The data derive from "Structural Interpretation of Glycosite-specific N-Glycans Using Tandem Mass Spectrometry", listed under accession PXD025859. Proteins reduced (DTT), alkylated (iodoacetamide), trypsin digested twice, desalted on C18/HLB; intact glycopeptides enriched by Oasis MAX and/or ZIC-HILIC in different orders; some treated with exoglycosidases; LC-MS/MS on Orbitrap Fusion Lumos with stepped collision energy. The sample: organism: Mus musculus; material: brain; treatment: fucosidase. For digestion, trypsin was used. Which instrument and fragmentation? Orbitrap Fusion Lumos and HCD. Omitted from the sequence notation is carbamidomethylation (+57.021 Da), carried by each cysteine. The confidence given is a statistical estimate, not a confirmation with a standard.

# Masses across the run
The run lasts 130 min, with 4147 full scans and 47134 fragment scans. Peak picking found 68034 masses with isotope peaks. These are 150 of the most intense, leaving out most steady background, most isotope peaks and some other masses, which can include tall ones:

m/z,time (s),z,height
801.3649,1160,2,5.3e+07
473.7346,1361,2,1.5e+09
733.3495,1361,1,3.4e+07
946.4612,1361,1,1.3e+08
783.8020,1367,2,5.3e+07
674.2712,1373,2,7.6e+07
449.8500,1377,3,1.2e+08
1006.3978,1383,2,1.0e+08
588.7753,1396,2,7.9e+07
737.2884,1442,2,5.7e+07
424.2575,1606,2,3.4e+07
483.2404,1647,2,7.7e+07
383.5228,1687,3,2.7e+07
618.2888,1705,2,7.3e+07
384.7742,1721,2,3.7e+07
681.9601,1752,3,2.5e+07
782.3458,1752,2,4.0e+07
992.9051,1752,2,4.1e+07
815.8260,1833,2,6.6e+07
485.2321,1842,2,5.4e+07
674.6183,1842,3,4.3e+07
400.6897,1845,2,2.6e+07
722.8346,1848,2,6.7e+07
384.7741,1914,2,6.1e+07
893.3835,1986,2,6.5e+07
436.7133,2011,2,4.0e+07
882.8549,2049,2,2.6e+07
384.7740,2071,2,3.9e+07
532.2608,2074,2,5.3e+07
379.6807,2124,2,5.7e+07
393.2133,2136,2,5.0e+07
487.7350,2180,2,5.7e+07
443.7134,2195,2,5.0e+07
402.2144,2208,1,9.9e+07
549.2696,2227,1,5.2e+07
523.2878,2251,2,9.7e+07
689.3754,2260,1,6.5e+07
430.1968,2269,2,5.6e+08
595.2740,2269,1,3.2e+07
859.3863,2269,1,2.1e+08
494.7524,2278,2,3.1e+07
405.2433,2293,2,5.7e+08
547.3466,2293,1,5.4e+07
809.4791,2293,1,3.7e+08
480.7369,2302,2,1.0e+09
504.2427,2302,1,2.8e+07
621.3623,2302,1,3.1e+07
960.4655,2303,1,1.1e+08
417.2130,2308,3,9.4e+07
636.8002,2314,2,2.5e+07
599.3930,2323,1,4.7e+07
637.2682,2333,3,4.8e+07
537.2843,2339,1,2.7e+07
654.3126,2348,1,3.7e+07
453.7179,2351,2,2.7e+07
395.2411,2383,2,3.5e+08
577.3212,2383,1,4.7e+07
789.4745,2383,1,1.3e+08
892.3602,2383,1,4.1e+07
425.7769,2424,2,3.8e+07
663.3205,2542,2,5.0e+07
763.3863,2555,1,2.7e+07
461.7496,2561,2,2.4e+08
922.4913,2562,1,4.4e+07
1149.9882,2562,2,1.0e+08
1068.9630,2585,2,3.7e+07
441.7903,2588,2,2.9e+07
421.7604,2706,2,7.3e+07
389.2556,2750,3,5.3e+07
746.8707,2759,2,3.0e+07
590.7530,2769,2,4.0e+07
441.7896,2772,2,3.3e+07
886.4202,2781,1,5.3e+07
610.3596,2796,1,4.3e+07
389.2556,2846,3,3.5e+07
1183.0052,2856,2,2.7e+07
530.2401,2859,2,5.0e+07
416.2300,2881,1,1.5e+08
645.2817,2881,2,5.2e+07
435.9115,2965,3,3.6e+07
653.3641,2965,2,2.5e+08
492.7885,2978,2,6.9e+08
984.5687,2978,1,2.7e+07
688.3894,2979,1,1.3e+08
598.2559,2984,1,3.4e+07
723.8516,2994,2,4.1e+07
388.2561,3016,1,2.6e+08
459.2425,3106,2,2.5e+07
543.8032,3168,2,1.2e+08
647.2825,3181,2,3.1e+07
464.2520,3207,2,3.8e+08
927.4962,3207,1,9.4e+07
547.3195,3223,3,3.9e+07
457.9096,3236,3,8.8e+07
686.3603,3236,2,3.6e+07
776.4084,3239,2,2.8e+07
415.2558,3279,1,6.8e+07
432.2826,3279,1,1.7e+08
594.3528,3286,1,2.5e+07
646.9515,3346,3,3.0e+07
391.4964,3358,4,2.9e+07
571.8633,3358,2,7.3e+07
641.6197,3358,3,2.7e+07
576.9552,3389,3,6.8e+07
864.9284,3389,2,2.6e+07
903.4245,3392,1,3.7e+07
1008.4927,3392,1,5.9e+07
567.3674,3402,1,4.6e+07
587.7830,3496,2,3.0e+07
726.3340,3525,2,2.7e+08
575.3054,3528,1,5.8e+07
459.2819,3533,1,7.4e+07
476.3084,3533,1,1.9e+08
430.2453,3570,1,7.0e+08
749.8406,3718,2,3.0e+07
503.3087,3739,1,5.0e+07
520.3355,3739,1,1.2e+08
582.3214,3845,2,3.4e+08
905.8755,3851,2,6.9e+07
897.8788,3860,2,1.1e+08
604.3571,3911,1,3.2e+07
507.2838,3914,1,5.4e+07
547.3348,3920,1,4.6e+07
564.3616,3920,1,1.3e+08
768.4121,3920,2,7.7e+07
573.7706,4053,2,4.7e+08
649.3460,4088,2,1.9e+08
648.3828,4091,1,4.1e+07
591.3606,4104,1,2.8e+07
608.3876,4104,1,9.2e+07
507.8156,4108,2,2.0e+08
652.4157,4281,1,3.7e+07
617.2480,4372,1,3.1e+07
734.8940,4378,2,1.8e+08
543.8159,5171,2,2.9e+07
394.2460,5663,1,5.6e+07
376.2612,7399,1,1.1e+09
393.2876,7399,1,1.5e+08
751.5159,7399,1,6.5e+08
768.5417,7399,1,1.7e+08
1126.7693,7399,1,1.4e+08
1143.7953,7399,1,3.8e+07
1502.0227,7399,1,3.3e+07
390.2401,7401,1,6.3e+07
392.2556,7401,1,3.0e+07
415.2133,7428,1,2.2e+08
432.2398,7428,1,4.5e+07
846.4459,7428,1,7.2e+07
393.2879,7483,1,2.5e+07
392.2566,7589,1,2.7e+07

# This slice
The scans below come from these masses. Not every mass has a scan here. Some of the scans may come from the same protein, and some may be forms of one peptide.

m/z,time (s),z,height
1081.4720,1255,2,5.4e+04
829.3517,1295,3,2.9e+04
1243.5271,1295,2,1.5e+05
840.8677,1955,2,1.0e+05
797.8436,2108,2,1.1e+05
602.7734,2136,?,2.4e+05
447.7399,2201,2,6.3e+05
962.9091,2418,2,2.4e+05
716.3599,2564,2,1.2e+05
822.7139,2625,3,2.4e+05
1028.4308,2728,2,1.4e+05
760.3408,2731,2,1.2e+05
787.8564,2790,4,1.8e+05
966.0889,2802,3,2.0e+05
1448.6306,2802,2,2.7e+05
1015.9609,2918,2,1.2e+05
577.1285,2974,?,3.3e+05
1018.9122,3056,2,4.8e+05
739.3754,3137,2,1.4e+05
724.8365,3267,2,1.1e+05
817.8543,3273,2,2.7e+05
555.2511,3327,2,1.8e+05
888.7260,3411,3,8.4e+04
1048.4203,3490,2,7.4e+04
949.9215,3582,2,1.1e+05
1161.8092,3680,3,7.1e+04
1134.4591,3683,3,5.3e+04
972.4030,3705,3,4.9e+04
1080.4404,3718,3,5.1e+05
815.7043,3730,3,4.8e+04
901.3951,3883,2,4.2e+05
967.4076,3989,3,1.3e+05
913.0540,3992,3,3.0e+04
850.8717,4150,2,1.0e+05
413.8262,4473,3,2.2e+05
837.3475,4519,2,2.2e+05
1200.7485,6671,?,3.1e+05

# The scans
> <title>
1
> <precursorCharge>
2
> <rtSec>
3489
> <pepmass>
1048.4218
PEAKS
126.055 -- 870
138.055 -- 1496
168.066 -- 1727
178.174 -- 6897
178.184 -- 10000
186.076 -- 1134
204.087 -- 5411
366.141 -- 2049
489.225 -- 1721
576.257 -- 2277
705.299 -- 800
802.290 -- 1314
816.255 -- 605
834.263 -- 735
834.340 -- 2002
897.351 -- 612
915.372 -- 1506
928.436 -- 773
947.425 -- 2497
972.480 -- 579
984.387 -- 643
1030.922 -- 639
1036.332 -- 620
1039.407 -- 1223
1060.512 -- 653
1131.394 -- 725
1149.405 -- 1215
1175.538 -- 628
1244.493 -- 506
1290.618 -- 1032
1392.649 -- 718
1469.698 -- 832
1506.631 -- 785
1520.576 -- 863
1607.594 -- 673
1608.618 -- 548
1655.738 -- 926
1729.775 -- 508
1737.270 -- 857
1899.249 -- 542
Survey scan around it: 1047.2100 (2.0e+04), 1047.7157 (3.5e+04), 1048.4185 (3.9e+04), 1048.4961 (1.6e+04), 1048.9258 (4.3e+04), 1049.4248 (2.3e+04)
Peak identities: 489.225 y4 | 576.257 y5 +S | 705.299 y6 +E | 834.340 y7 +E | 947.425 y8 +L | 1060.512 y9 +I | 1175.538 y10 +D | 1506.631 y13 +DES | 834.263 b7 | 1036.332 b9 +SD | 1149.405 b10 +I | 1520.576 b13 +LEE | 1607.594 b14 +S | 816.255 b7-H2O | 1131.394 b10-H2O | 1244.493 b11-H2O | 1039.407 prec-H2O^2+
Top hit: EDESEDESDILEESPCGR (confident, 99%)

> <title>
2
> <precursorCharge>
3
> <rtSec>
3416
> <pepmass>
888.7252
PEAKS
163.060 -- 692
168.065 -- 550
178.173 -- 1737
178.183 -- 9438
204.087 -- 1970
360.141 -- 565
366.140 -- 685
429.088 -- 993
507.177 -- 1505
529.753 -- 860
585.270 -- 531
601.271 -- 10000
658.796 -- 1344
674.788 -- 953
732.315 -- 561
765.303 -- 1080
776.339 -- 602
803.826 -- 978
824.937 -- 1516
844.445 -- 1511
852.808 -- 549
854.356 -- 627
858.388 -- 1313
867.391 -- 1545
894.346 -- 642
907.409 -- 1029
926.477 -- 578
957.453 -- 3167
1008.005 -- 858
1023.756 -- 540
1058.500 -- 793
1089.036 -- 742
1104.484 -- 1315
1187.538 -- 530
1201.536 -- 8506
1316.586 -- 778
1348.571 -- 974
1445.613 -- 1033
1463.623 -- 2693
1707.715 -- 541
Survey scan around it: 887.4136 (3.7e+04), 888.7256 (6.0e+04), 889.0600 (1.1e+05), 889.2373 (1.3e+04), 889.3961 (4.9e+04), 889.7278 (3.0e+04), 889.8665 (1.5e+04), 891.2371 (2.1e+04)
Peak identities: 765.303 y7 | 894.346 y8 +E | 1104.484 y10 +PL | 1201.536 y11 +P | 601.271 y11^2+ | 1348.571 y12 +M[+15.9949] | 674.788 y12^2+ | 803.826 y14^2+ +EE | 1707.715 y15 +T | 854.356 y15^2+ | 858.388 b9 | 957.453 b10 +V | 1058.500 b11 +T | 1187.538 b12 +E | 1316.586 b13 +E | 1463.623 b14 +M[+15.9949] | 1445.613 b14-H2O | 867.391 prec-CH4SO^3+ | 360.141 int TEE | 507.177 int TEEM[+15.9949]
Top hit: PTVDDTSAAVTEEM[+15.9949]PPLEGDDDTSR (fairly confident, 90%)

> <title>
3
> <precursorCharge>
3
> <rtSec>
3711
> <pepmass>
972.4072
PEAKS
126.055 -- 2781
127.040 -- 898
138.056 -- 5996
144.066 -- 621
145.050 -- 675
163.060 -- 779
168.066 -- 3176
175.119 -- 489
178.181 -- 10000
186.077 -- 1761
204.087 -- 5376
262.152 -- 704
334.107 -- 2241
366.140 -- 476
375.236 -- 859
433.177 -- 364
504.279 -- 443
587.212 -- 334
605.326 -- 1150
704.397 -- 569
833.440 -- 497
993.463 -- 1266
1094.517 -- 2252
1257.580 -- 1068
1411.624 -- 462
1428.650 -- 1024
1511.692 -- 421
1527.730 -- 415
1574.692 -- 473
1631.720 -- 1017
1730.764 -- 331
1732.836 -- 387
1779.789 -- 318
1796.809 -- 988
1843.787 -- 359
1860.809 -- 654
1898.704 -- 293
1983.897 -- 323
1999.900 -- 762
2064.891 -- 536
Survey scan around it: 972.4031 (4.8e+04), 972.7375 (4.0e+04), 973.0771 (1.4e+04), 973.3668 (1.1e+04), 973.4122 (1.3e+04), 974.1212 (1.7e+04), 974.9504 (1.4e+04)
Peak identities: none made
Top hit: unassigned

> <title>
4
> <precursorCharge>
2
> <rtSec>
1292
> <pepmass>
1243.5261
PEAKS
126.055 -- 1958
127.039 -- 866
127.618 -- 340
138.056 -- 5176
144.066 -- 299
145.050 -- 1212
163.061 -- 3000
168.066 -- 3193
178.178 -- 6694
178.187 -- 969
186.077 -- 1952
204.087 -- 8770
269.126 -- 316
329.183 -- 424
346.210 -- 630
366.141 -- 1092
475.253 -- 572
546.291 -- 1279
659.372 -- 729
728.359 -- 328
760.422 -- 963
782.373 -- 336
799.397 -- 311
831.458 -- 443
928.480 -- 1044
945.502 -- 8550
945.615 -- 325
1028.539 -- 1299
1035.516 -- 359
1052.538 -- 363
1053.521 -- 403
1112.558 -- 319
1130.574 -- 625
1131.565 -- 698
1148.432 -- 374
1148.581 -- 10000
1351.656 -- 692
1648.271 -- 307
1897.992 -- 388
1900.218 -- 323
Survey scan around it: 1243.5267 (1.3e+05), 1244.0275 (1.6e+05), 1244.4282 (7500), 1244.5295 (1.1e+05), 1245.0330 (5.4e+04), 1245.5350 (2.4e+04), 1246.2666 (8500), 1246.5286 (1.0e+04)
Peak identities: 346.210 y3 +QAK | 475.253 y4 +E | 546.291 y5 +A | 659.372 y6 +L | 760.422 y7 +T | 831.458 y8 +A | 728.359 b7 | 799.397 b8 +A | 329.183 y3-NH3 | 269.126 b3-H2O | 782.373 b8-NH3 | 138.056 ox HexNAc fragment | 144.066 ox HexNAc fragment | 168.066 ox HexNAc-2H2O | 186.077 ox HexNAc-H2O | 204.087 ox HexNAc | 366.141 ox HexHexNAc | 945.502 Y0 | 1148.581 Y1 | 1351.656 Y2
Top hit: N[+1540.5285]ATLAEQAK (fairly confident, 90%)

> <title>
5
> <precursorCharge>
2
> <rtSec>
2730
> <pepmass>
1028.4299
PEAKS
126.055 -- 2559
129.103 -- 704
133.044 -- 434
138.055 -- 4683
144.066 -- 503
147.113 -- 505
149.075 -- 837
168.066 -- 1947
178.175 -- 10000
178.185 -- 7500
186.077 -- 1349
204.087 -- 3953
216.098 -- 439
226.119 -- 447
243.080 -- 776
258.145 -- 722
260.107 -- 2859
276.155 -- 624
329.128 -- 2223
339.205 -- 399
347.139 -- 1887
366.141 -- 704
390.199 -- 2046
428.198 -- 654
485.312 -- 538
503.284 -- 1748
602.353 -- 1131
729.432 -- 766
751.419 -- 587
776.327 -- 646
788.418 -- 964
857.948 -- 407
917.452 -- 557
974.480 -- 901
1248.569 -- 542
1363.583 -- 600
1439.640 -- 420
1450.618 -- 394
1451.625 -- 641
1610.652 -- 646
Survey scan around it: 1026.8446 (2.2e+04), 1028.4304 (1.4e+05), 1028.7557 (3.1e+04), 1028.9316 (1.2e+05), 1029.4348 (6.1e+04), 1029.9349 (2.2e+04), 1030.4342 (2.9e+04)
Peak identities: 147.113 y1 +K | 276.155 y2 +E | 390.199 y3 +N | 503.284 y4 +I | 602.353 y5 +V | 788.418 y7 +GE | 917.452 y8 +E | 974.480 y9 +G | 1363.583 y12 +DCN | 1450.618 y13 +S | 1610.652 y14 +C | 260.107 b2 +MQ | 347.139 b3 +S | 129.103 y1-H2O | 258.145 y2-H2O | 243.080 b2-NH3 | 329.128 b3-H2O | 428.198 b4-H2O | 133.044 Imm-C(cam) | 1451.625 y13 isotope
Top hit: MQSVCSDCNGEGEVINEK (confident, 99%)

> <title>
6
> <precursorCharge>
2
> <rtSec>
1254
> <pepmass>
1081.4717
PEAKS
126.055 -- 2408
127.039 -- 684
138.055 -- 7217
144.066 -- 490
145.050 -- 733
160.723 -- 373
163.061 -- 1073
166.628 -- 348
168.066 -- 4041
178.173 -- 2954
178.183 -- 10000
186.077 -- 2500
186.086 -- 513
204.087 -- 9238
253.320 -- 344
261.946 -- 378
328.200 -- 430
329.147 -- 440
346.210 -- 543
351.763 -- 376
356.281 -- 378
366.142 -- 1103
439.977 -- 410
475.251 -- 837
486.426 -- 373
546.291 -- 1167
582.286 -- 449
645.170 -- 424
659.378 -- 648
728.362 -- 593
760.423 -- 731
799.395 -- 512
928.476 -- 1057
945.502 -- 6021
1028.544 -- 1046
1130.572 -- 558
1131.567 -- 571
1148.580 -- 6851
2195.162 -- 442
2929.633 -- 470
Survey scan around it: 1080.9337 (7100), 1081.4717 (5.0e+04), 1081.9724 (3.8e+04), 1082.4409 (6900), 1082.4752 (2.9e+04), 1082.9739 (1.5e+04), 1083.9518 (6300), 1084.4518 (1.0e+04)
Peak identities: 346.210 y3 +QAK | 475.251 y4 +E | 546.291 y5 +A | 659.378 y6 +L | 760.423 y7 +T | 186.086 b2 +NA | 728.362 b7 | 799.395 b8 +A | 328.200 y3-H2O | 582.286 b6-H2O | 138.055 ox HexNAc fragment | 144.066 ox HexNAc fragment | 168.066 ox HexNAc-2H2O | 186.077 ox HexNAc-H2O | 204.087 ox HexNAc | 366.142 ox HexHexNAc | 945.502 Y0 | 1148.580 Y1 | 329.147 int AEQ
Top hit: N[+1216.4229]ATLAEQAK (fairly confident, 90%)

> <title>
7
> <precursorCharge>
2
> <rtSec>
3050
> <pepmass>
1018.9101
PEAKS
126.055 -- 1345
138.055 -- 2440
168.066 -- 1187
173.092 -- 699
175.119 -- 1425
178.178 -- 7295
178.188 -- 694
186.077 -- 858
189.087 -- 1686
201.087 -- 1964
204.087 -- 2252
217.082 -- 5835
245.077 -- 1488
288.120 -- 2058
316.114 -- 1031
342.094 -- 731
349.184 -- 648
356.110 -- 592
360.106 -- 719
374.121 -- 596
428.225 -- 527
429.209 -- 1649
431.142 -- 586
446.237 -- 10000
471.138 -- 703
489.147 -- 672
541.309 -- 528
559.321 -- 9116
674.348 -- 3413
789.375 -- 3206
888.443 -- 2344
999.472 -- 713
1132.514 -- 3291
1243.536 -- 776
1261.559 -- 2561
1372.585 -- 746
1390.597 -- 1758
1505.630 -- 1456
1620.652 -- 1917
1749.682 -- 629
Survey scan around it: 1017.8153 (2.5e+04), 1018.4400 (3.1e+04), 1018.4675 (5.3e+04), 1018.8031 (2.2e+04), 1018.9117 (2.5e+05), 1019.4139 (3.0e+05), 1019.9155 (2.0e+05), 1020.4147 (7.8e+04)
Peak identities: 175.119 y1 +R | 349.184 y3 +SS | 446.237 y4 +P | 559.321 y5 +L | 674.348 y6 +D | 789.375 y7 +D | 888.443 y8 +V | 1132.514 y10 +DE | 1261.559 y11 +E | 1390.597 y12 +E | 1505.630 y13 +D | 1620.652 y14 +D | 1749.682 y15 +E | 217.082 b2 +SE | 288.120 b3 +A | 428.225 y4-H2O | 429.209 y4-NH3 | 541.309 y5-H2O | 999.472 y9-H2O | 1243.536 y11-H2O | 1372.585 y12-H2O | 189.087 a2 | 173.092 int EA-CO | 201.087 int EA | 245.077 int ED | 316.114 int AED | 342.094 int EDD-H2O | 356.110 int DEE-H2O | 360.106 int EDD | 374.121 int DEE | 431.142 int AEDD | 489.147 int EDDE
Top hit: SEAEDDEEDEVDDLPSSR (confident, 99%)

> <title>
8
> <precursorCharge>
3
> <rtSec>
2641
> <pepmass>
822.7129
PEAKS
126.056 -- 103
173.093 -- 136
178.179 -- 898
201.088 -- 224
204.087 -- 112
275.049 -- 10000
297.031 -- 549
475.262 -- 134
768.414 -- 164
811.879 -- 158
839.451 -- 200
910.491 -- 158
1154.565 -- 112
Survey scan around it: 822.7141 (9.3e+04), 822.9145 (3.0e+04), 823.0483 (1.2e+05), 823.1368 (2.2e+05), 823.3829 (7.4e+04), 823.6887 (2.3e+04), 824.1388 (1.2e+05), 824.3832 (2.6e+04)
Peak identities: 475.262 y4 | 768.414 y7 +GHV | 839.451 y8 +A | 910.491 y9 +A | 1154.565 y11 +DQ[+0.9840] | 811.879 y15^2+ | 201.088 b2 +AE | 173.093 a2
Top hit: AEEAGIGDTPNQEDQ[+0.9840]AAGHVTQAR (leaning, 70%); alternatively AEEAGIGDTPN[+0.9840]QEDQAAGHVTQAR (doubtful, 15%); alternatively AEEAGIGDTPNQ[+0.9840]EDQAAGHVTQAR (doubtful, 5%)

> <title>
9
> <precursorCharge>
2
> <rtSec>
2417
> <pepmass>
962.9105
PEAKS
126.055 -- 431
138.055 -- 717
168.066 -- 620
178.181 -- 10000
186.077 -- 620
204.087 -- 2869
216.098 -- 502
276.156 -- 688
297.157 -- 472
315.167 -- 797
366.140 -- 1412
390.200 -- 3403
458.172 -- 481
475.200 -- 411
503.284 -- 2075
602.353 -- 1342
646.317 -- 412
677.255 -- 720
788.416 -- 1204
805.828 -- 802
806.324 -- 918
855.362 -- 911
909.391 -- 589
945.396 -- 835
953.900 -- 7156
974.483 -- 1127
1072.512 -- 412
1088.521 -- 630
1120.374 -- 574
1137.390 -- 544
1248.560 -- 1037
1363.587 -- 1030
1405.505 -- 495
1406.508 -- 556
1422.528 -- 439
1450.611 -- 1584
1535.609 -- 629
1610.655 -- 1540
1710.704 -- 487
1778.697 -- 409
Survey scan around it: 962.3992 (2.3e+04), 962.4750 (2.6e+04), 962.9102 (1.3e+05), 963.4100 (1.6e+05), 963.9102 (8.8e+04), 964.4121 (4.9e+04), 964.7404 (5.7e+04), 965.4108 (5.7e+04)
Compared with scan 5, the neutral mass is about 131.04 Da lighter. Shared peaks include that scan's y3, y4, y5, y7, y9, y12, y13 and y14. Shifted by that mass: that scan's b3 to 216.098 (b2 here).
Peak identities: 276.156 y2 +EK | 390.200 y3 +N | 503.284 y4 +I | 602.353 y5 +V | 788.416 y7 +GE | 974.483 y9 +GE | 1088.521 y10 +N | 1248.560 y11 +C | 1363.587 y12 +D | 1450.611 y13 +S | 1610.655 y14 +C | 805.828 y14^2+ | 855.362 y15^2+ +V | 216.098 b2 +QS | 315.167 b3 +V | 475.200 b4 +C | 677.255 b6 +SD | 1137.390 b10 | 1422.528 b13 +GEV | 1535.609 b14 +I | 1778.697 b16 +NE | 297.157 b3-H2O | 458.172 b4-NH3 | 1120.374 b10-NH3 | 1405.505 b13-NH3 | 953.900 prec-H2O^2+ | 806.324 y14^2+ isotope | 1406.508 b13-NH3 isotope
Top hit: QSVCSDCNGEGEVINEK (confident, 99%)

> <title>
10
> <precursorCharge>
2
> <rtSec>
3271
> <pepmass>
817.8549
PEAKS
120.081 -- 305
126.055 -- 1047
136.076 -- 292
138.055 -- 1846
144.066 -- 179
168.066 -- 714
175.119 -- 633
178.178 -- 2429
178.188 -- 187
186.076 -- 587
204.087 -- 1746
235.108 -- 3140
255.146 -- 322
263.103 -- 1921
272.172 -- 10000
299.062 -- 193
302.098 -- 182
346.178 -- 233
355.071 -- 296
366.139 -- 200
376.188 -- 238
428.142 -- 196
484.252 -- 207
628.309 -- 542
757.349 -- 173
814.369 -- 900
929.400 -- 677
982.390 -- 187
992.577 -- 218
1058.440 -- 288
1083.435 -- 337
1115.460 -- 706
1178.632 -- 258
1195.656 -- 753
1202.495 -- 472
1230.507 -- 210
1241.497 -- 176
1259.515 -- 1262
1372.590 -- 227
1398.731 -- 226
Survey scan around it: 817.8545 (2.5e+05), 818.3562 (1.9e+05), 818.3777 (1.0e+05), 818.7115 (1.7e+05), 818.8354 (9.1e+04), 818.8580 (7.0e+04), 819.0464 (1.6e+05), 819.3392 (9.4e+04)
Peak identities: 175.119 y1 +R | 272.172 y2 +P | 484.252 y4 +PD | 628.309 y6 +GS | 757.349 y7 +E | 814.369 y8 +G | 929.400 y9 +D | 1058.440 y10 +E | 1115.460 y11 +G | 1202.495 y12 +S | 1259.515 y13 +G | 1372.590 y14 +L | 263.103 b2 +DF | 376.188 b3 +L | 255.146 y2-NH3 | 1241.497 y13-H2O | 235.108 a2 | 302.098 int GED | 120.081 Imm-F
Top hit: DFLGSGEDGEGSPDPR (confident, 99%)

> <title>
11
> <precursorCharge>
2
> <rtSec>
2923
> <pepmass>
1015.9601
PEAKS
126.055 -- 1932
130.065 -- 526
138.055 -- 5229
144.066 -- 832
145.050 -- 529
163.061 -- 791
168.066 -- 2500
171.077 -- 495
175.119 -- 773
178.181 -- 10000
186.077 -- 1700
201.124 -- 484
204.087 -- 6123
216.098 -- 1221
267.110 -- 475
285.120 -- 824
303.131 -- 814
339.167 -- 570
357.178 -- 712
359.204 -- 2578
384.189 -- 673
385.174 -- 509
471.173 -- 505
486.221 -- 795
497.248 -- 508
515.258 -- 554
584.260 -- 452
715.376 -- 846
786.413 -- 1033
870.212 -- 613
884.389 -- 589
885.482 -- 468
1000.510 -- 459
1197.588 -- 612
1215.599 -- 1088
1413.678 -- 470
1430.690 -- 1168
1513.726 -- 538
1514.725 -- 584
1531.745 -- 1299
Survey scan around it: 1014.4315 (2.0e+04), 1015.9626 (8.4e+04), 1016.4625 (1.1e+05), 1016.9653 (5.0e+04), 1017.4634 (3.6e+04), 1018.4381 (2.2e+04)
Peak identities: 175.119 y1 +R | 359.204 y3 +PS | 884.389 y8 | 216.098 b2 +QS | 303.131 b3 +S | 515.258 y5-H3PO4 | 715.376 y7-H3PO4 | 786.413 y8-H3PO4 | 885.482 y9-H3PO4 | 1000.510 y10-H3PO4 | 1215.599 y12-H3PO4 | 1430.690 y14-H3PO4 | 1531.745 y15-H3PO4 | 285.120 b3-H2O | 384.189 b4-H2O | 385.174 b4-NH3 | 486.221 b5-NH3
Top hit: QSSVTSQSQDVASLSS[+79.9663]PSR (fairly confident, 85%); alternatively QSSVTSQSQDVASLS[+79.9663]SPSR (doubtful, 10%)

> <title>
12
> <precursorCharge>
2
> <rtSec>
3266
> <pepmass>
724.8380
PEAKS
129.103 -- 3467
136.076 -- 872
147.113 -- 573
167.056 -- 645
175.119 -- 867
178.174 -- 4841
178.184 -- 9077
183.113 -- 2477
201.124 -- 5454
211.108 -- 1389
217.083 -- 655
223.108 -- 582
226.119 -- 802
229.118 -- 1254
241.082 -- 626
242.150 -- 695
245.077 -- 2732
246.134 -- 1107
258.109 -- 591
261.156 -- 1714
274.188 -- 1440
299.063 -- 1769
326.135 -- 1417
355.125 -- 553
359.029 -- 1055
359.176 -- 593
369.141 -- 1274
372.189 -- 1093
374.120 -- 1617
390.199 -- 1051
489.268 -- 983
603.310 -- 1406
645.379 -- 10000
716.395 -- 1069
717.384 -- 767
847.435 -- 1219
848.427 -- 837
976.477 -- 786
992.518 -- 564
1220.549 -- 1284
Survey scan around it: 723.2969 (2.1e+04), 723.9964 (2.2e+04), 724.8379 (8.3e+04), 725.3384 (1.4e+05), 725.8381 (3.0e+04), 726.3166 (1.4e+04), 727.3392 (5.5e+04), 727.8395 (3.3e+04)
Peak identities: 147.113 y1 +K | 261.156 y2 +N | 390.199 y3 +Q[+0.9840] | 489.268 y4 +V | 603.310 y5 +N | 716.395 y6 +L | 847.435 y7 +M | 976.477 y8 +Q[+0.9840] | 1220.549 y10 +DE | 229.118 b2 +EV | 129.103 y1-H2O | 372.189 y3-H2O | 211.108 b2-H2O | 326.135 b3-H2O | 201.124 a2 | 359.176 int MLN | 374.120 int DEQ[+0.9840]
Top hit: EVDEQ[+0.9840]MLNVQ[+0.9840]NK (fairly confident, 90%)

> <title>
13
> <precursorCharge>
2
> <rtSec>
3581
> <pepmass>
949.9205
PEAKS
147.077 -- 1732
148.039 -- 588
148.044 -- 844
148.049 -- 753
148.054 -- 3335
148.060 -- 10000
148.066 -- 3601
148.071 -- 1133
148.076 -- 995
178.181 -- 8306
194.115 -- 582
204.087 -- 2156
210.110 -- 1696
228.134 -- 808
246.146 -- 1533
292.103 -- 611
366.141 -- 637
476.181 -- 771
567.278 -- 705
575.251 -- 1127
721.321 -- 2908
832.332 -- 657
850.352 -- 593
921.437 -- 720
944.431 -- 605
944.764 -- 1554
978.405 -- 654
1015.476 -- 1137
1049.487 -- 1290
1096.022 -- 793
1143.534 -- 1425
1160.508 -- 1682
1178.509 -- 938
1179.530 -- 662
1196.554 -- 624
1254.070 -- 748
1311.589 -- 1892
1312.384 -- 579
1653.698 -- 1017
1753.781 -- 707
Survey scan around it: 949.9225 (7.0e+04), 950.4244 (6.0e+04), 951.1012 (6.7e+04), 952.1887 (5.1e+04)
Peak identities: 147.077 y1 +Q | 246.146 y2 +V | 721.321 y6 | 921.437 y8 +TV | 1049.487 y9 +Q | 850.352 b9 | 978.405 b10 +Q | 1653.698 b16 | 228.134 y2-H2O | 832.332 b9-H2O | 1160.508 b12-H2O | 476.181 int SQME
Top hit: SSDASSESVQTVSQMEVQ (fairly confident, 90%)

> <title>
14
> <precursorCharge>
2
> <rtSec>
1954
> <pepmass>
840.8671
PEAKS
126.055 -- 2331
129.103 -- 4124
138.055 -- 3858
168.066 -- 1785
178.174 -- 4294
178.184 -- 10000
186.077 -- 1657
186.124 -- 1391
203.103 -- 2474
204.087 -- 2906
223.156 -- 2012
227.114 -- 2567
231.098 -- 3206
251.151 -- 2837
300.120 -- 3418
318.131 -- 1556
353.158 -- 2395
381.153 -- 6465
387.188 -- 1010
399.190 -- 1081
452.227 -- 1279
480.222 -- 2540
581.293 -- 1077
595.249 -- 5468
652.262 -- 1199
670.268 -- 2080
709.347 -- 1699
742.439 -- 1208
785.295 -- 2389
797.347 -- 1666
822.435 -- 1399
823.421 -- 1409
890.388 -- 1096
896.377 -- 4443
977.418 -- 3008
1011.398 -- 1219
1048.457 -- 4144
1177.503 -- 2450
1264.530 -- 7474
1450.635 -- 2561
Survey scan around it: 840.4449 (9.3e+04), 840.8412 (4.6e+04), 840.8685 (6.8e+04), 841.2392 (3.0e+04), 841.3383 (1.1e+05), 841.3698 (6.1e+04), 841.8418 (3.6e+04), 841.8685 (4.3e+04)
Peak identities: 890.388 y8 | 977.418 y9 +S | 1048.457 y10 +A | 1177.503 y11 +E | 1264.530 y12 +S | 1450.635 y14 +SV | 231.098 b2 +TE | 318.131 b3 +S | 300.120 b3-H2O | 399.190 b4-H2O | 203.103 a2 | 387.188 int VSEA
Top hit: TESVSEASTRPEGESD (fairly confident, 90%)

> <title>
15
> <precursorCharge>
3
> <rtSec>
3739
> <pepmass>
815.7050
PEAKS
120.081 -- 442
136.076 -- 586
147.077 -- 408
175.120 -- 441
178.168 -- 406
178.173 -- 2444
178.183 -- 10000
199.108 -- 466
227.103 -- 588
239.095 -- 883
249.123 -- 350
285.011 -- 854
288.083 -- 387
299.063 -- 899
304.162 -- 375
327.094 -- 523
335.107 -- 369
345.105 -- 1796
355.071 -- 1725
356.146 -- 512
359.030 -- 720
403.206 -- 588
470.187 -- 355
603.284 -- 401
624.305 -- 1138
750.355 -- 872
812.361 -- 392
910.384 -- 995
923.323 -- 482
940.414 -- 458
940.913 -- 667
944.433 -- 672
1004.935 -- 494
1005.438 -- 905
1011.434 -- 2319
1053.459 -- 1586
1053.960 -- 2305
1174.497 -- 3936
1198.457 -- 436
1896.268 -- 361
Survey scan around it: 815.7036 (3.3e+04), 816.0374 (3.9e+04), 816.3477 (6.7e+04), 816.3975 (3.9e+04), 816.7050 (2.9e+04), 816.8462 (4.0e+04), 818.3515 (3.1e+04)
Peak identities: 175.120 y1 +R | 304.162 y2 +E | 944.433 y8 | 624.305 y10^2+ +FR | 940.414 y15^2+ | 1004.935 y16^2+ +E | 1053.459 y17^2+ +P | 227.103 b2 +EP | 199.108 a2 | 120.081 Imm-F | 940.913 y15^2+ isotope | 1005.438 y16^2+ isotope | 1053.960 y17^2+ isotope
Top hit: EPIPEEQEMDFRPVEEGEER (fairly confident, 90%)

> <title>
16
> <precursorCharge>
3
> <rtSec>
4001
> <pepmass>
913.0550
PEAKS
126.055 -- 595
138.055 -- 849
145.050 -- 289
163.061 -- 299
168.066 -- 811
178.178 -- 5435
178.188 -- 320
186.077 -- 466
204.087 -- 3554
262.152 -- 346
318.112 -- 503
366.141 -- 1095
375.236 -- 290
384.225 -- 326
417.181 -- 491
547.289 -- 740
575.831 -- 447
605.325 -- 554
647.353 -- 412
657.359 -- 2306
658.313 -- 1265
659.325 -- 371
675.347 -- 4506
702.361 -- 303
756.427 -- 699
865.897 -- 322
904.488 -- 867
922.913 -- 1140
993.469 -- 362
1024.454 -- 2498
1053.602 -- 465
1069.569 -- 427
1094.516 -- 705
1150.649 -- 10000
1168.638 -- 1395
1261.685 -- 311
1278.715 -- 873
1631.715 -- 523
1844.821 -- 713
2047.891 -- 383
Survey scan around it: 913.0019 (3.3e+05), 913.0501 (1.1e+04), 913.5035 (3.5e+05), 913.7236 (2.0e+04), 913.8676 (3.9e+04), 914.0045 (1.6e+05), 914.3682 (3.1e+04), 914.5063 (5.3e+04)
Peak identities: 262.152 y2 +SR | 375.236 y3 +L | 605.325 y5 +TE | 993.469 y8 +CEV | 1094.516 y9 +T | 318.112 b3 +DAM | 417.181 b4 +V | 138.055 ox HexNAc fragment | 168.066 ox HexNAc-2H2O | 186.077 ox HexNAc-H2O | 204.087 ox HexNAc | 366.141 ox HexHexNAc | 922.913 Y0^2+ | 1024.454 Y1^2+ | 1844.821 Y0 | 2047.891 Y1
Top hit: DAMVGN[+892.3172]YTCEVTELSR (fairly confident, 90%)

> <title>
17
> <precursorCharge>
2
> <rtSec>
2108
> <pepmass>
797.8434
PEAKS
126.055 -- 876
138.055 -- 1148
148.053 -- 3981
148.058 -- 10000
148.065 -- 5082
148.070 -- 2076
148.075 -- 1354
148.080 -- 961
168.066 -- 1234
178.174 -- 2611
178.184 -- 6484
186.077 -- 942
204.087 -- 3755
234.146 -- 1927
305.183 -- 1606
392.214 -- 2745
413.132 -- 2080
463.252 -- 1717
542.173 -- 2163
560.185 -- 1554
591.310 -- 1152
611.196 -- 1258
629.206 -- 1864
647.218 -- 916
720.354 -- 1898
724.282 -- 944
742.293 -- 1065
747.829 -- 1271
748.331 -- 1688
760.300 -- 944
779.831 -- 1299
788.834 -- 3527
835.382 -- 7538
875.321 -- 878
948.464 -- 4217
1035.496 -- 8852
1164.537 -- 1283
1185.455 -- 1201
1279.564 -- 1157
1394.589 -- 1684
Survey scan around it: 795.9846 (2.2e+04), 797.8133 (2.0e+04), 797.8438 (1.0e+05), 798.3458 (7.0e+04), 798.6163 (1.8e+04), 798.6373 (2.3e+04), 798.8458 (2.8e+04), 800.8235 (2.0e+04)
Peak identities: 234.146 y2 +SK | 305.183 y3 +A | 392.214 y4 +S | 463.252 y5 +A | 591.310 y6 +Q | 720.354 y7 +E | 835.382 y8 +D | 948.464 y9 +L | 1035.496 y10 +S | 1164.537 y11 +E | 1279.564 y12 +D | 1394.589 y13 +D | 560.185 b5 | 647.218 b6 +S | 760.300 b7 +L | 875.321 b8 +D | 413.132 b4-H2O | 542.173 b5-H2O | 629.206 b6-H2O | 742.293 b7-H2O | 1185.455 b11-H2O | 788.834 prec-H2O^2+
Top hit: EADDESLDEQASASK (confident, 99%)

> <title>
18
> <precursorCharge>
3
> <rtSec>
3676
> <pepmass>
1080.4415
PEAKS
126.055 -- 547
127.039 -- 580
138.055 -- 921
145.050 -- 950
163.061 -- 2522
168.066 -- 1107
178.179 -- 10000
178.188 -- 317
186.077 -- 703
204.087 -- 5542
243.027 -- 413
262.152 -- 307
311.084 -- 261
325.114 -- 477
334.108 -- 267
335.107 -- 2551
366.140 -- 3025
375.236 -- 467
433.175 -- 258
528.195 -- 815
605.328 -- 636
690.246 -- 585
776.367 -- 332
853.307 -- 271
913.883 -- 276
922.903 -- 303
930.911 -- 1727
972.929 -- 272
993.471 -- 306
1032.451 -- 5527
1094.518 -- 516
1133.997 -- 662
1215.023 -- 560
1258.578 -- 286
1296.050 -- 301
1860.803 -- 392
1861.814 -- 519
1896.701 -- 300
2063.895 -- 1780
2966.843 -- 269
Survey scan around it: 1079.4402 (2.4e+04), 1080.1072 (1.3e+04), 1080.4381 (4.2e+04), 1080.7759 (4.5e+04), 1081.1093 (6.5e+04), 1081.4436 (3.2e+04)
Peak identities: 262.152 y2 +SR | 375.236 y3 +L | 605.328 y5 +TE | 993.471 y8 +CEV | 1094.518 y9 +T | 334.108 b3 +DAM[+15.9949] | 433.175 b4 +V | 138.055 ox HexNAc fragment | 168.066 ox HexNAc-2H2O | 186.077 ox HexNAc-H2O | 204.087 ox HexNAc | 366.140 ox HexHexNAc | 528.195 ox Hex2HexNAc | 930.911 Y0^2+ | 1032.451 Y1^2+ | 1133.997 Y2^2+ | 1215.023 Y3^2+ | 1296.050 Y4^2+ | 1860.803 Y0 | 2063.895 Y1 | 1861.814 Y0 isotope
Top hit: DAM[+15.9949]VGNYTCEVTELSR carrying about 1378 Da of N-glycan of unsettled composition (fairly confident, 90%)

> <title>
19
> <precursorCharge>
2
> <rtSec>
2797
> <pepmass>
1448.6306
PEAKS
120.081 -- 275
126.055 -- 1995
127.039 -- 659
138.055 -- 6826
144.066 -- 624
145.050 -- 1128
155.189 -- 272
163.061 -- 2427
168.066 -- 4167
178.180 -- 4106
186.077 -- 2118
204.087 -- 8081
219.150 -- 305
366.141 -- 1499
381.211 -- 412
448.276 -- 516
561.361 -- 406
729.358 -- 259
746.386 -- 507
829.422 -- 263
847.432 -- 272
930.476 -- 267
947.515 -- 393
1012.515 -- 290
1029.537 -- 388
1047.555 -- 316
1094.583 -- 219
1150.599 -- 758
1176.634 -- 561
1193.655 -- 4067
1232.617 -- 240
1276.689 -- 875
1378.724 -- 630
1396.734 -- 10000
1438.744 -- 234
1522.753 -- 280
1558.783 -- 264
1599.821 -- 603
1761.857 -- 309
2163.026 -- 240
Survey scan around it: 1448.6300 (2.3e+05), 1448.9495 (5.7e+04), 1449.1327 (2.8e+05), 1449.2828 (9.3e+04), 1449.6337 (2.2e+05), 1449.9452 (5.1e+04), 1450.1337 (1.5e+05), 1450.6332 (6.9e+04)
Peak identities: 448.276 y4 | 561.361 y5 +L | 947.515 y9 | 1094.583 y10 +F | 746.386 b7 | 847.432 b8 +T | 1047.555 b10 +TV | 729.358 b7-NH3 | 829.422 b8-H2O | 930.476 b9-H2O | 1029.537 b10-H2O | 219.150 a2 | 138.055 ox HexNAc fragment | 144.066 ox HexNAc fragment | 168.066 ox HexNAc-2H2O | 186.077 ox HexNAc-H2O | 204.087 ox HexNAc | 366.141 ox HexHexNAc | 1193.655 Y0 | 1396.734 Y1 | 1599.821 Y2 | 1761.857 Y3 | 120.081 Imm-F
Top hit: VFGSQN[+1702.5813]LTTVK (fairly confident, 90%)

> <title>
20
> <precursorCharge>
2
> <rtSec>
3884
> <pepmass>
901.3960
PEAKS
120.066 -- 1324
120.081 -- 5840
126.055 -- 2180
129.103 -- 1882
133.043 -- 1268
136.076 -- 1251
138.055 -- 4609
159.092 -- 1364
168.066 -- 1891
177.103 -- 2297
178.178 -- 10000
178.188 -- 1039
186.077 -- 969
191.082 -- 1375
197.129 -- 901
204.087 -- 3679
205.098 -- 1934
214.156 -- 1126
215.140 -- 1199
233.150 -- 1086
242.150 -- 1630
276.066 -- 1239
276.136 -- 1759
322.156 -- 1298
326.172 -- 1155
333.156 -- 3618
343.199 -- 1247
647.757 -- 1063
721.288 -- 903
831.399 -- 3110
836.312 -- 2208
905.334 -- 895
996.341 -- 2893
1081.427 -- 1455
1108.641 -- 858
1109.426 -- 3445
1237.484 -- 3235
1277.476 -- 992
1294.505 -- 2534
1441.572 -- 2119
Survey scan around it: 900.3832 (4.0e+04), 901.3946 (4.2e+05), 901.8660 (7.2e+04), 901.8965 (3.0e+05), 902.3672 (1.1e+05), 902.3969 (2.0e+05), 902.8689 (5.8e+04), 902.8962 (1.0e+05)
Peak identities: 120.066 y1 +T | 233.150 y2 +L | 721.288 b6 | 836.312 b7 +D | 996.341 b8 +C | 1109.426 b9 +L | 1237.484 b10 +Q | 1294.505 b11 +G | 647.757 b11^2+ | 1441.572 b12 +F | 215.140 y2-H2O | 343.199 y3-H2O | 1277.476 b11-NH3 | 1081.427 a9 | 333.156 int QGF | 120.081 Imm-F | 133.043 Imm-C(cam)
Top hit: KESESCDCLQGFQLT (confident, 99%)

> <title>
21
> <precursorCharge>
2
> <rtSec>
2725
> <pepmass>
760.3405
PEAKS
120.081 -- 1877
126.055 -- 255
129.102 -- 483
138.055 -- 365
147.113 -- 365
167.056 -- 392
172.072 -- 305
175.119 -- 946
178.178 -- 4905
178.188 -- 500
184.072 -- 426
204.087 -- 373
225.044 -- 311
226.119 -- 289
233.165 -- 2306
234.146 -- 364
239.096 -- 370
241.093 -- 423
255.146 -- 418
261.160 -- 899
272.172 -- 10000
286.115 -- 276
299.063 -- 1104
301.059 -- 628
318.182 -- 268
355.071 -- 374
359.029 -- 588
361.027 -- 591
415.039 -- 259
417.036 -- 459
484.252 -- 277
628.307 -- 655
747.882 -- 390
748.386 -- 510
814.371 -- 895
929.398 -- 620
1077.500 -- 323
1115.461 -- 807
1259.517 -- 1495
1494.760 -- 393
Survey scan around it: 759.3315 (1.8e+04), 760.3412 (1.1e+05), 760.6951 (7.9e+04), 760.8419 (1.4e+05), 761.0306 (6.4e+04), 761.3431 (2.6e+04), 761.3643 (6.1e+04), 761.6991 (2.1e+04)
Against scan 10, this peptide measures about 115.03 Da lighter. Shared peaks include scan 10's y1, y2, y4, y6, y8, y9, y11 and y13. Shifted by that mass: that scan's b3 to 261.160 (b2 here).
Peak identities: 175.119 y1 +R | 272.172 y2 +P | 484.252 y4 +PD | 628.307 y6 +GS | 814.371 y8 +GE | 929.398 y9 +D | 1115.461 y11 +GE | 1259.517 y13 +GS | 261.160 b2 +FL | 318.182 b3 +G | 255.146 y2-NH3 | 233.165 a2 | 120.081 Imm-F
Top hit: FLGSGEDGEGSPDPR (confident, 99%)

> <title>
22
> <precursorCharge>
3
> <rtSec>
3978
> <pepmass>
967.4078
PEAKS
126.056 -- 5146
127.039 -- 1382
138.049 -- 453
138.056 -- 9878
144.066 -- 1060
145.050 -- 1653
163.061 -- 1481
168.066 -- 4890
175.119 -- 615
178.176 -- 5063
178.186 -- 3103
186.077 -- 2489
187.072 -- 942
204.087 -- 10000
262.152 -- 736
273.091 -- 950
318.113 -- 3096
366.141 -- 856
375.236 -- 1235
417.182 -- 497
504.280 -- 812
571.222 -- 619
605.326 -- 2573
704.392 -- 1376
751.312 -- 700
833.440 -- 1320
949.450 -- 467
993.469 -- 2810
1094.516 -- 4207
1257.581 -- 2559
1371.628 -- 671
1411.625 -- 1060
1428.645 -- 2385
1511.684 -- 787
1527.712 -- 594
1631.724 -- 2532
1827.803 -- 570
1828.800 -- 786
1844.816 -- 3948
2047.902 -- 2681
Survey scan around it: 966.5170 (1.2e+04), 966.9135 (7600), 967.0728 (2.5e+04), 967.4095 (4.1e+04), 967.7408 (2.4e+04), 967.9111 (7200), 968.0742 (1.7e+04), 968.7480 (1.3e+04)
Peak identities: 175.119 y1 +R | 262.152 y2 +S | 375.236 y3 +L | 504.280 y4 +E | 605.326 y5 +T | 704.392 y6 +V | 833.440 y7 +E | 993.469 y8 +C | 1094.516 y9 +T | 1257.581 y10 +Y | 1371.628 y11 +N | 1428.645 y12 +G | 1527.712 y13 +V | 187.072 b2 +DA | 318.113 b3 +M | 417.182 b4 +V | 751.312 b7 +GNY | 1411.625 y12-NH3 | 571.222 b6-NH3 | 138.056 ox HexNAc fragment | 144.066 ox HexNAc fragment | 168.066 ox HexNAc-2H2O | 186.077 ox HexNAc-H2O | 204.087 ox HexNAc | 366.141 ox HexHexNAc | 1844.816 Y0 | 2047.902 Y1
Top hit: DAMVGN[+1054.3700]YTCEVTELSR picked at isotope +1 (fairly confident, 90%)

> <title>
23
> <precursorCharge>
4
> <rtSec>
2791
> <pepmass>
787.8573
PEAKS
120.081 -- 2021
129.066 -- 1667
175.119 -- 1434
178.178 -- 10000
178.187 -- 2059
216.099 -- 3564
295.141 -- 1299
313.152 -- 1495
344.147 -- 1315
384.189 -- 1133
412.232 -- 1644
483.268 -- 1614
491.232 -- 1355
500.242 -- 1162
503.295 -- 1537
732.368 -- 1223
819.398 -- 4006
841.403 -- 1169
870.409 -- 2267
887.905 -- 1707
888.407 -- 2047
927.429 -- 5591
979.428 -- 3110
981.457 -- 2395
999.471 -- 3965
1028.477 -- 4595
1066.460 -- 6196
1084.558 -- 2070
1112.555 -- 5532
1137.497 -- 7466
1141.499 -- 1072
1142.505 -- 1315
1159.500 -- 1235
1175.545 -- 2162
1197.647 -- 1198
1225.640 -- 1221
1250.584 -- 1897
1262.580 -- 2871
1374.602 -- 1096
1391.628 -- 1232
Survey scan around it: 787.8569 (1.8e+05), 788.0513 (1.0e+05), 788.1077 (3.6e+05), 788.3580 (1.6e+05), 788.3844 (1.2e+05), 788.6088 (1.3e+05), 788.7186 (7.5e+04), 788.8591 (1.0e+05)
Peak identities: 412.232 y3 +HQK | 483.268 y4 +A | 870.409 y8 | 927.429 y9 +G | 1028.477 y10 +T | 1175.545 y11 +F | 1262.580 y12 +S | 1391.628 y13 +E | 887.905 y17^2+ | 216.099 b2 +TN | 1142.505 b11 | 1374.602 b13 +MT | 1159.500 b23-H2O^2+ | 295.141 int PSQ-H2O | 313.152 int PSQ | 384.189 int PSQA | 120.081 Imm-F | 888.407 y17^2+ isotope
Top hit: TNSDSALHQSTMTPSQAESFTGGSQDAHQK (fairly confident, 90%)
Looks chimeric with: MVRPNQDGTLIASCSNDQTVR/3 at m/z 788.05, with 175.119 y1 | 503.295 y4 | 732.368 y6 | 819.398 y7 | 841.403 b7 | 979.428 y8 | 999.471 b9 | 1066.460 y9 | 1112.555 b10 | 1137.497 y10 | 1225.640 b11 | 1250.584 y11

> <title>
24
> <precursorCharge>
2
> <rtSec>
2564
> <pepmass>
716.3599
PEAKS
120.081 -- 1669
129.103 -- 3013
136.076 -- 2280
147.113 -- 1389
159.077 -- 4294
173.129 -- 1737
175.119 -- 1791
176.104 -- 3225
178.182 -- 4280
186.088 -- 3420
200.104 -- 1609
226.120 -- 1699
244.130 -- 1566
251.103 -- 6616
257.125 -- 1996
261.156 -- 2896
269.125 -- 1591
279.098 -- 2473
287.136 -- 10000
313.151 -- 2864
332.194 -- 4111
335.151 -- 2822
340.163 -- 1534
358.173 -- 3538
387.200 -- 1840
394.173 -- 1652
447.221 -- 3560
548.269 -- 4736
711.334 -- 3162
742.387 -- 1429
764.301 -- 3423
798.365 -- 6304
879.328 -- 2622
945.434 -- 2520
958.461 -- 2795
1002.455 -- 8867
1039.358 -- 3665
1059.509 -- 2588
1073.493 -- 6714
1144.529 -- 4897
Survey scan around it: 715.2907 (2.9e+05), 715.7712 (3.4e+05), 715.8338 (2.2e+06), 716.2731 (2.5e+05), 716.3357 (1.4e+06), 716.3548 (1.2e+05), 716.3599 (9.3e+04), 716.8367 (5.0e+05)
Peak identities: 175.119 y1 +R | 387.200 y3 +PD | 742.387 y7 | 958.461 y9 +SE | 1059.509 y10 +T | 173.129 a2
Top hit: SLTATSEAANVPDR (leaning, 75%)

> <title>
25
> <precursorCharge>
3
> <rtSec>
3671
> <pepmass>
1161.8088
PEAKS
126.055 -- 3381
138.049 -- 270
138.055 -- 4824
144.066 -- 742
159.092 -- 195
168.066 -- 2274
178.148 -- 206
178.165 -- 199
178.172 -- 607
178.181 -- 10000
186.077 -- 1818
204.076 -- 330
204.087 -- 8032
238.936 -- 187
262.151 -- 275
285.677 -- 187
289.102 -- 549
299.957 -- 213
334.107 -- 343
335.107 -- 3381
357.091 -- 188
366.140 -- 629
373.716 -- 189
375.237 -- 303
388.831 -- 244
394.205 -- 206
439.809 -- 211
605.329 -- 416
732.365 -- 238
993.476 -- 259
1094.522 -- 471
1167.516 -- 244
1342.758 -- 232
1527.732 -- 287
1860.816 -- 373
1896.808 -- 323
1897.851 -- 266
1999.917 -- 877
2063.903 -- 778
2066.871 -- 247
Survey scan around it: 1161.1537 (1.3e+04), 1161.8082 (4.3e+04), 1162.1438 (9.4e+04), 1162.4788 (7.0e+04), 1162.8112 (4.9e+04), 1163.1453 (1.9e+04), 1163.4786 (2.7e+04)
Peak identities: 262.151 y2 +SR | 375.237 y3 +L | 605.329 y5 +TE | 993.476 y8 +CEV | 1094.522 y9 +T | 1527.732 y13 | 334.107 b3 +DAM[+15.9949] | 138.055 ox HexNAc fragment | 144.066 ox HexNAc fragment | 168.066 ox HexNAc-2H2O | 186.077 ox HexNAc-H2O | 204.087 ox HexNAc | 366.140 ox HexHexNAc | 1860.816 Y0 | 2063.903 Y1
Top hit: DAM[+15.9949]VGN[+1622.5816]YTCEVTELSR (fairly confident, 90%)

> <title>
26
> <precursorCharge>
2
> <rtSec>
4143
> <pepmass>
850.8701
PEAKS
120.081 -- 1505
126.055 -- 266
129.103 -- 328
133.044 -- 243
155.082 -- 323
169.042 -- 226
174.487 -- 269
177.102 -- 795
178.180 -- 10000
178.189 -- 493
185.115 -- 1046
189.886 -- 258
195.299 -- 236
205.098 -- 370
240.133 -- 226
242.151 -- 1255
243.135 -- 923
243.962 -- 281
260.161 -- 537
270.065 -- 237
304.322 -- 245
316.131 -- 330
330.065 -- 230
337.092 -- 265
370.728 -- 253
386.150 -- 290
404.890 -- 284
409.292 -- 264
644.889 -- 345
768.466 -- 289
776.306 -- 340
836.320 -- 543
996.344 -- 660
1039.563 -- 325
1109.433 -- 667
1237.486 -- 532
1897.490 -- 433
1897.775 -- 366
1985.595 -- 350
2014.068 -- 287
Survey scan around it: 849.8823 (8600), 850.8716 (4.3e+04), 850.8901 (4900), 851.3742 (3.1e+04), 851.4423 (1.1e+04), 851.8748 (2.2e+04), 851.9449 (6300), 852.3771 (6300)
Against scan 20, the neutral mass is about 101.05 Da lighter. The peaks in common include scan 20's b7, b8, b9 and b10.
Peak identities: 260.161 y2 +QL | 836.320 b7 | 996.344 b8 +C | 1109.433 b9 +L | 1237.486 b10 +Q | 242.151 y2-H2O | 243.135 y2-NH3 | 240.133 b2-H2O | 120.081 Imm-F | 133.044 Imm-C(cam)
Top hit: KESESCDCLQGFQL (fairly confident, 90%)

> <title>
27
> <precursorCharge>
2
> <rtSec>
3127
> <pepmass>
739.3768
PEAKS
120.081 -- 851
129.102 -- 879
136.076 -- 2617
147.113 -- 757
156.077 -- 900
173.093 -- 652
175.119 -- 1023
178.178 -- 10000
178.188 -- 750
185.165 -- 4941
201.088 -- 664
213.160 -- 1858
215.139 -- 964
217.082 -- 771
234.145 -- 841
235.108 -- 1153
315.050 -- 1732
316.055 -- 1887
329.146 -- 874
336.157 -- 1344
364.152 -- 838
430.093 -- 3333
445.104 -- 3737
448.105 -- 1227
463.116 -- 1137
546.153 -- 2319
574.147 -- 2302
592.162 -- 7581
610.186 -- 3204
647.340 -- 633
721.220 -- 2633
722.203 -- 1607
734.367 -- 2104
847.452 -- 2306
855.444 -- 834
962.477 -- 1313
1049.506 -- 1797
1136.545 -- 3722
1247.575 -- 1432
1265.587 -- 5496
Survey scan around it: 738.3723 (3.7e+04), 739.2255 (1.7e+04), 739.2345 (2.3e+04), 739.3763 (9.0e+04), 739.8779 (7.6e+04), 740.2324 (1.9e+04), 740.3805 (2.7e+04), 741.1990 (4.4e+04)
Peak identities: 175.119 y1 +R | 647.340 y5 | 734.367 y6 +S | 847.452 y7 +L | 962.477 y8 +D | 1049.506 y9 +S | 1136.545 y10 +S | 1265.587 y11 +E | 213.160 b2 +VI | 1247.575 y11-H2O | 185.165 a2
Top hit: VIESSDLSEETIR (confident, 99%)

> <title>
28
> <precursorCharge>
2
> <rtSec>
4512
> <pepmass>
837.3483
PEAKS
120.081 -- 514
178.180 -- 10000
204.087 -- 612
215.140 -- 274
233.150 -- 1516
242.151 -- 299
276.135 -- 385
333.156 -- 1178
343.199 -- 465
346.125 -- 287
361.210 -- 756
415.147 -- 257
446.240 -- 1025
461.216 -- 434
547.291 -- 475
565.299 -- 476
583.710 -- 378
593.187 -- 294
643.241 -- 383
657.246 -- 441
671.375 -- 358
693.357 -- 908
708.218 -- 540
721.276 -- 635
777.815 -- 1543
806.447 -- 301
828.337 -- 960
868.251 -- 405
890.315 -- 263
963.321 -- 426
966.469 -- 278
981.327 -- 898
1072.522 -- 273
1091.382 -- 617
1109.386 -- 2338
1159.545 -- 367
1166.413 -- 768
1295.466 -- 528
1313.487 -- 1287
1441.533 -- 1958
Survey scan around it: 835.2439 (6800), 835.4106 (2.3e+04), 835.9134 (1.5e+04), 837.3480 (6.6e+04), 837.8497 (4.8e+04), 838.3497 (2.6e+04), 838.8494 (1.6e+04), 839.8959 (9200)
Against scan 20, the neutral mass is about 128.10 Da lighter. The peaks in common include that scan's y2. Shifted by that mass: scan 20's b6 to 593.187 (b5 here), b7 to 708.218 (b6 here), b8 to 868.251 (b7 here), b9 to 981.327 (b8 here), b10 to 1109.386 (b9 here).
Peak identities: 233.150 y2 +LT | 361.210 y3 +Q | 565.299 y5 +GF | 693.357 y6 +Q | 806.447 y7 +L | 966.469 y8 +C | 346.125 b3 +ESE | 593.187 b5 +SC | 708.218 b6 +D | 868.251 b7 +C | 981.327 b8 +L | 1109.386 b9 +Q | 1166.413 b10 +G | 1313.487 b11 +F | 1441.533 b12 +Q | 215.140 y2-H2O | 343.199 y3-H2O | 547.291 y5-H2O | 415.147 b4-H2O | 963.321 b8-H2O | 1091.382 b9-H2O | 1295.466 b11-H2O | 828.337 prec-H2O^2+ | 242.151 int LQ | 276.135 int FQ | 333.156 int QGF | 446.240 int LQGF | 461.216 int QGFQ | 120.081 Imm-F
Top hit: ESESCDCLQGFQLT (confident, 99%)

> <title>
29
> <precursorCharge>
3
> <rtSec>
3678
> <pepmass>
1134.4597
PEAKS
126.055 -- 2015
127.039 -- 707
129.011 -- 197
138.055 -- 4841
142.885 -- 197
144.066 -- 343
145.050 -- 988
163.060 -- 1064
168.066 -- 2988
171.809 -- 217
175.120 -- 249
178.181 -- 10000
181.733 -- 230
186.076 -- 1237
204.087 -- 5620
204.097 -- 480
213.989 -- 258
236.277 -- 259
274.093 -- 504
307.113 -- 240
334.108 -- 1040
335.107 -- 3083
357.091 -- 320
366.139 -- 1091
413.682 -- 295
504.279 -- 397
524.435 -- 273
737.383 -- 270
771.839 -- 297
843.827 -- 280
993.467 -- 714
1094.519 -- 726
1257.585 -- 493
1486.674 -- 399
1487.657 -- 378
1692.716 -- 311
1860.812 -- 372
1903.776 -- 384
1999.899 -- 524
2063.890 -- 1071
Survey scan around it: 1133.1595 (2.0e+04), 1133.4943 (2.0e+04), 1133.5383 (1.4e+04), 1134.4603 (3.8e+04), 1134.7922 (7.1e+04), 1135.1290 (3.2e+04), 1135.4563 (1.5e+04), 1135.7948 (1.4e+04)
Peak identities: 175.120 y1 +R | 504.279 y4 +ELS | 993.467 y8 | 1094.519 y9 +T | 1257.585 y10 +Y | 334.108 b3 +DAM[+15.9949] | 138.055 ox HexNAc fragment | 144.066 ox HexNAc fragment | 168.066 ox HexNAc-2H2O | 186.076 ox HexNAc-H2O | 204.087 ox HexNAc | 366.139 ox HexHexNAc | 1860.812 Y0 | 2063.890 Y1
Top hit: DAM[+15.9949]VGNYTCEVTELSR plus an N-glycan near 1541 Da; its composition is open (fairly confident, 90%)

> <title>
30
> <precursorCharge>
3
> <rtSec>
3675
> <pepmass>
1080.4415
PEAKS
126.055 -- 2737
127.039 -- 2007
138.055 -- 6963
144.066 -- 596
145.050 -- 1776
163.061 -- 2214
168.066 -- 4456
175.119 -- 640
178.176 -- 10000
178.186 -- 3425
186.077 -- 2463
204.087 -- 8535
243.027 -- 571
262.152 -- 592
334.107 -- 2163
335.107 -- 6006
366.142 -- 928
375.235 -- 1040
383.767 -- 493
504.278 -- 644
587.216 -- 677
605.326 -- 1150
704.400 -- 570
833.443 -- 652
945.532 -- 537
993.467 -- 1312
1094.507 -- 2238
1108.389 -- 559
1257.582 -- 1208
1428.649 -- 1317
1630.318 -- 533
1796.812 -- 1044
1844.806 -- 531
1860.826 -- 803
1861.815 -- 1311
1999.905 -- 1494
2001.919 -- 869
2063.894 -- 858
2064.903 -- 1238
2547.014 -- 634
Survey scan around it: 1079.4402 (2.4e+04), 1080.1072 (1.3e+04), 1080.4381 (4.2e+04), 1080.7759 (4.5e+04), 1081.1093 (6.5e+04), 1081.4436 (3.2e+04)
Peak identities: 175.119 y1 +R | 262.152 y2 +S | 375.235 y3 +L | 504.278 y4 +E | 605.326 y5 +T | 704.400 y6 +V | 833.443 y7 +E | 993.467 y8 +C | 1094.507 y9 +T | 1257.582 y10 +Y | 1428.649 y12 +GN | 334.107 b3 +DAM[+15.9949] | 587.216 b6-NH3 | 138.055 ox HexNAc fragment | 144.066 ox HexNAc fragment | 168.066 ox HexNAc-2H2O | 186.077 ox HexNAc-H2O | 204.087 ox HexNAc | 366.142 ox HexHexNAc | 1860.826 Y0 | 2063.894 Y1 | 1861.815 Y0 isotope | 2064.903 Y1 isotope
Top hit: DAM[+15.9949]VGNYTCEVTELSR with an N-glycan of about 1378 Da, composition not settled (fairly confident, 90%)

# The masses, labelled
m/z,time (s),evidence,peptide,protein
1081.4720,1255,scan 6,N[+1216.4229]ATLAEQAK,Hyou1
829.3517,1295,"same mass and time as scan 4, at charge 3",N[+1540.5285]ATLAEQAK,Hyou1
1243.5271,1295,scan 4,N[+1540.5285]ATLAEQAK,Hyou1
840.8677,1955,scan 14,TESVSEASTRPEGESD,Hecw2
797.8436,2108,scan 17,EADDESLDEQASASK,Cdc42ep4
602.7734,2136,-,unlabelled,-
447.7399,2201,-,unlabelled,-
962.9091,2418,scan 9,QSVCSDCNGEGEVINEK,Dnaja2
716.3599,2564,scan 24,SLTATSEAANVPDR (uncertain),"Oxr1, if the peptide is right"
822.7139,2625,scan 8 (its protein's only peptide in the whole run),AEEAGIGDTPNQEDQ[+0.9840]AAGHVTQAR (site uncertain),Mapt (or a close relative) (rests on one peptide)
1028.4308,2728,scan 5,MQSVCSDCNGEGEVINEK,Dnaja2
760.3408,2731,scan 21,FLGSGEDGEGSPDPR,Strn4
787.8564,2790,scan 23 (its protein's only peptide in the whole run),TNSDSALHQSTMTPSQAESFTGGSQDAHQK,Crtc1 (rests on one peptide)
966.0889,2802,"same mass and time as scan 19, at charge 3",VFGSQN[+1702.5813]LTTVK,Hyou1
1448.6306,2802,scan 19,VFGSQN[+1702.5813]LTTVK,Hyou1
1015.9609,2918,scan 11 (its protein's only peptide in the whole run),QSSVTSQSQDVASLSS[+79.9663]PSR (site uncertain),Atp2b2 (rests on one peptide)
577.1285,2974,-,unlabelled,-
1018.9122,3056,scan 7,SEAEDDEEDEVDDLPSSR,Ksr1
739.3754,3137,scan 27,VIESSDLSEETIR,Clip2
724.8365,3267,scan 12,EVDEQ[+0.9840]MLNVQ[+0.9840]NK,Tubb2b (or a close relative)
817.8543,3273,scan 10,DFLGSGEDGEGSPDPR,Strn4
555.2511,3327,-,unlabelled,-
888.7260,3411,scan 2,PTVDDTSAAVTEEM[+15.9949]PPLEGDDDTSR,Hsp90aa1
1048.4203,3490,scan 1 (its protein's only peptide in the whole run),EDESEDESDILEESPCGR,Nrbp2 (rests on one peptide)
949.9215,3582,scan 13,SSDASSESVQTVSQMEVQ,Oxr1
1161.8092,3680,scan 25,DAM[+15.9949]VGN[+1622.5816]YTCEVTELSR,Cd47 (or a close relative)
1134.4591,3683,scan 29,"DAM[+15.9949]VGNYTCEVTELSR, glycosylated (about 1541 Da of glycan, composition uncertain)",Cd47 (or a close relative)
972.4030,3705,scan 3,unlabelled,-
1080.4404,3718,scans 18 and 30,DAM[+15.9949]VGNYTCEVTELSR plus an N-glycan near 1378 Da; its composition is open,Cd47 (or a close relative)
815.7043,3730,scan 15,EPIPEEQEMDFRPVEEGEER,Gigyf2
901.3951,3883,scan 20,KESESCDCLQGFQLT,Tubb2b (or a close relative)
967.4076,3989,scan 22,DAMVGN[+1054.3700]YTCEVTELSR picked at isotope +1,Cd47 (or a close relative)
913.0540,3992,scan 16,DAMVGN[+892.3172]YTCEVTELSR,Cd47 (or a close relative)
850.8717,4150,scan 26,KESESCDCLQGFQL,Tubb2b (or a close relative)
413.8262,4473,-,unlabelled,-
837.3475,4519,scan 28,ESESCDCLQGFQLT,Tubb2b (or a close relative)
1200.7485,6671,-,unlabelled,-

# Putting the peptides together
- Scans 4, 6 and 19: 2 peptides of Hypoxia up-regulated protein 1 (Hyou1, Q9JKR6). These scans cover residues 510-520 and 869-877 of its 999 residues.
- Scans 5 and 9: 2 peptides of DnaJ homolog subfamily A member 2 (Dnaja2, Q9QYJ0). These scans cover residues 182-199 of its 412 residues.
- Scans 10 and 21: 2 peptides of Striatin-4 (Strn4, P58404). These scans cover residues 320-335 of its 760 residues.
- Scans 12, 20, 26 and 28: 4 peptides of Tubulin beta-2B chain (Tubb2b, Q9CWF2). These scans cover residues 122-136 and 325-336 of its 445 residues. Each could also come from a close relative.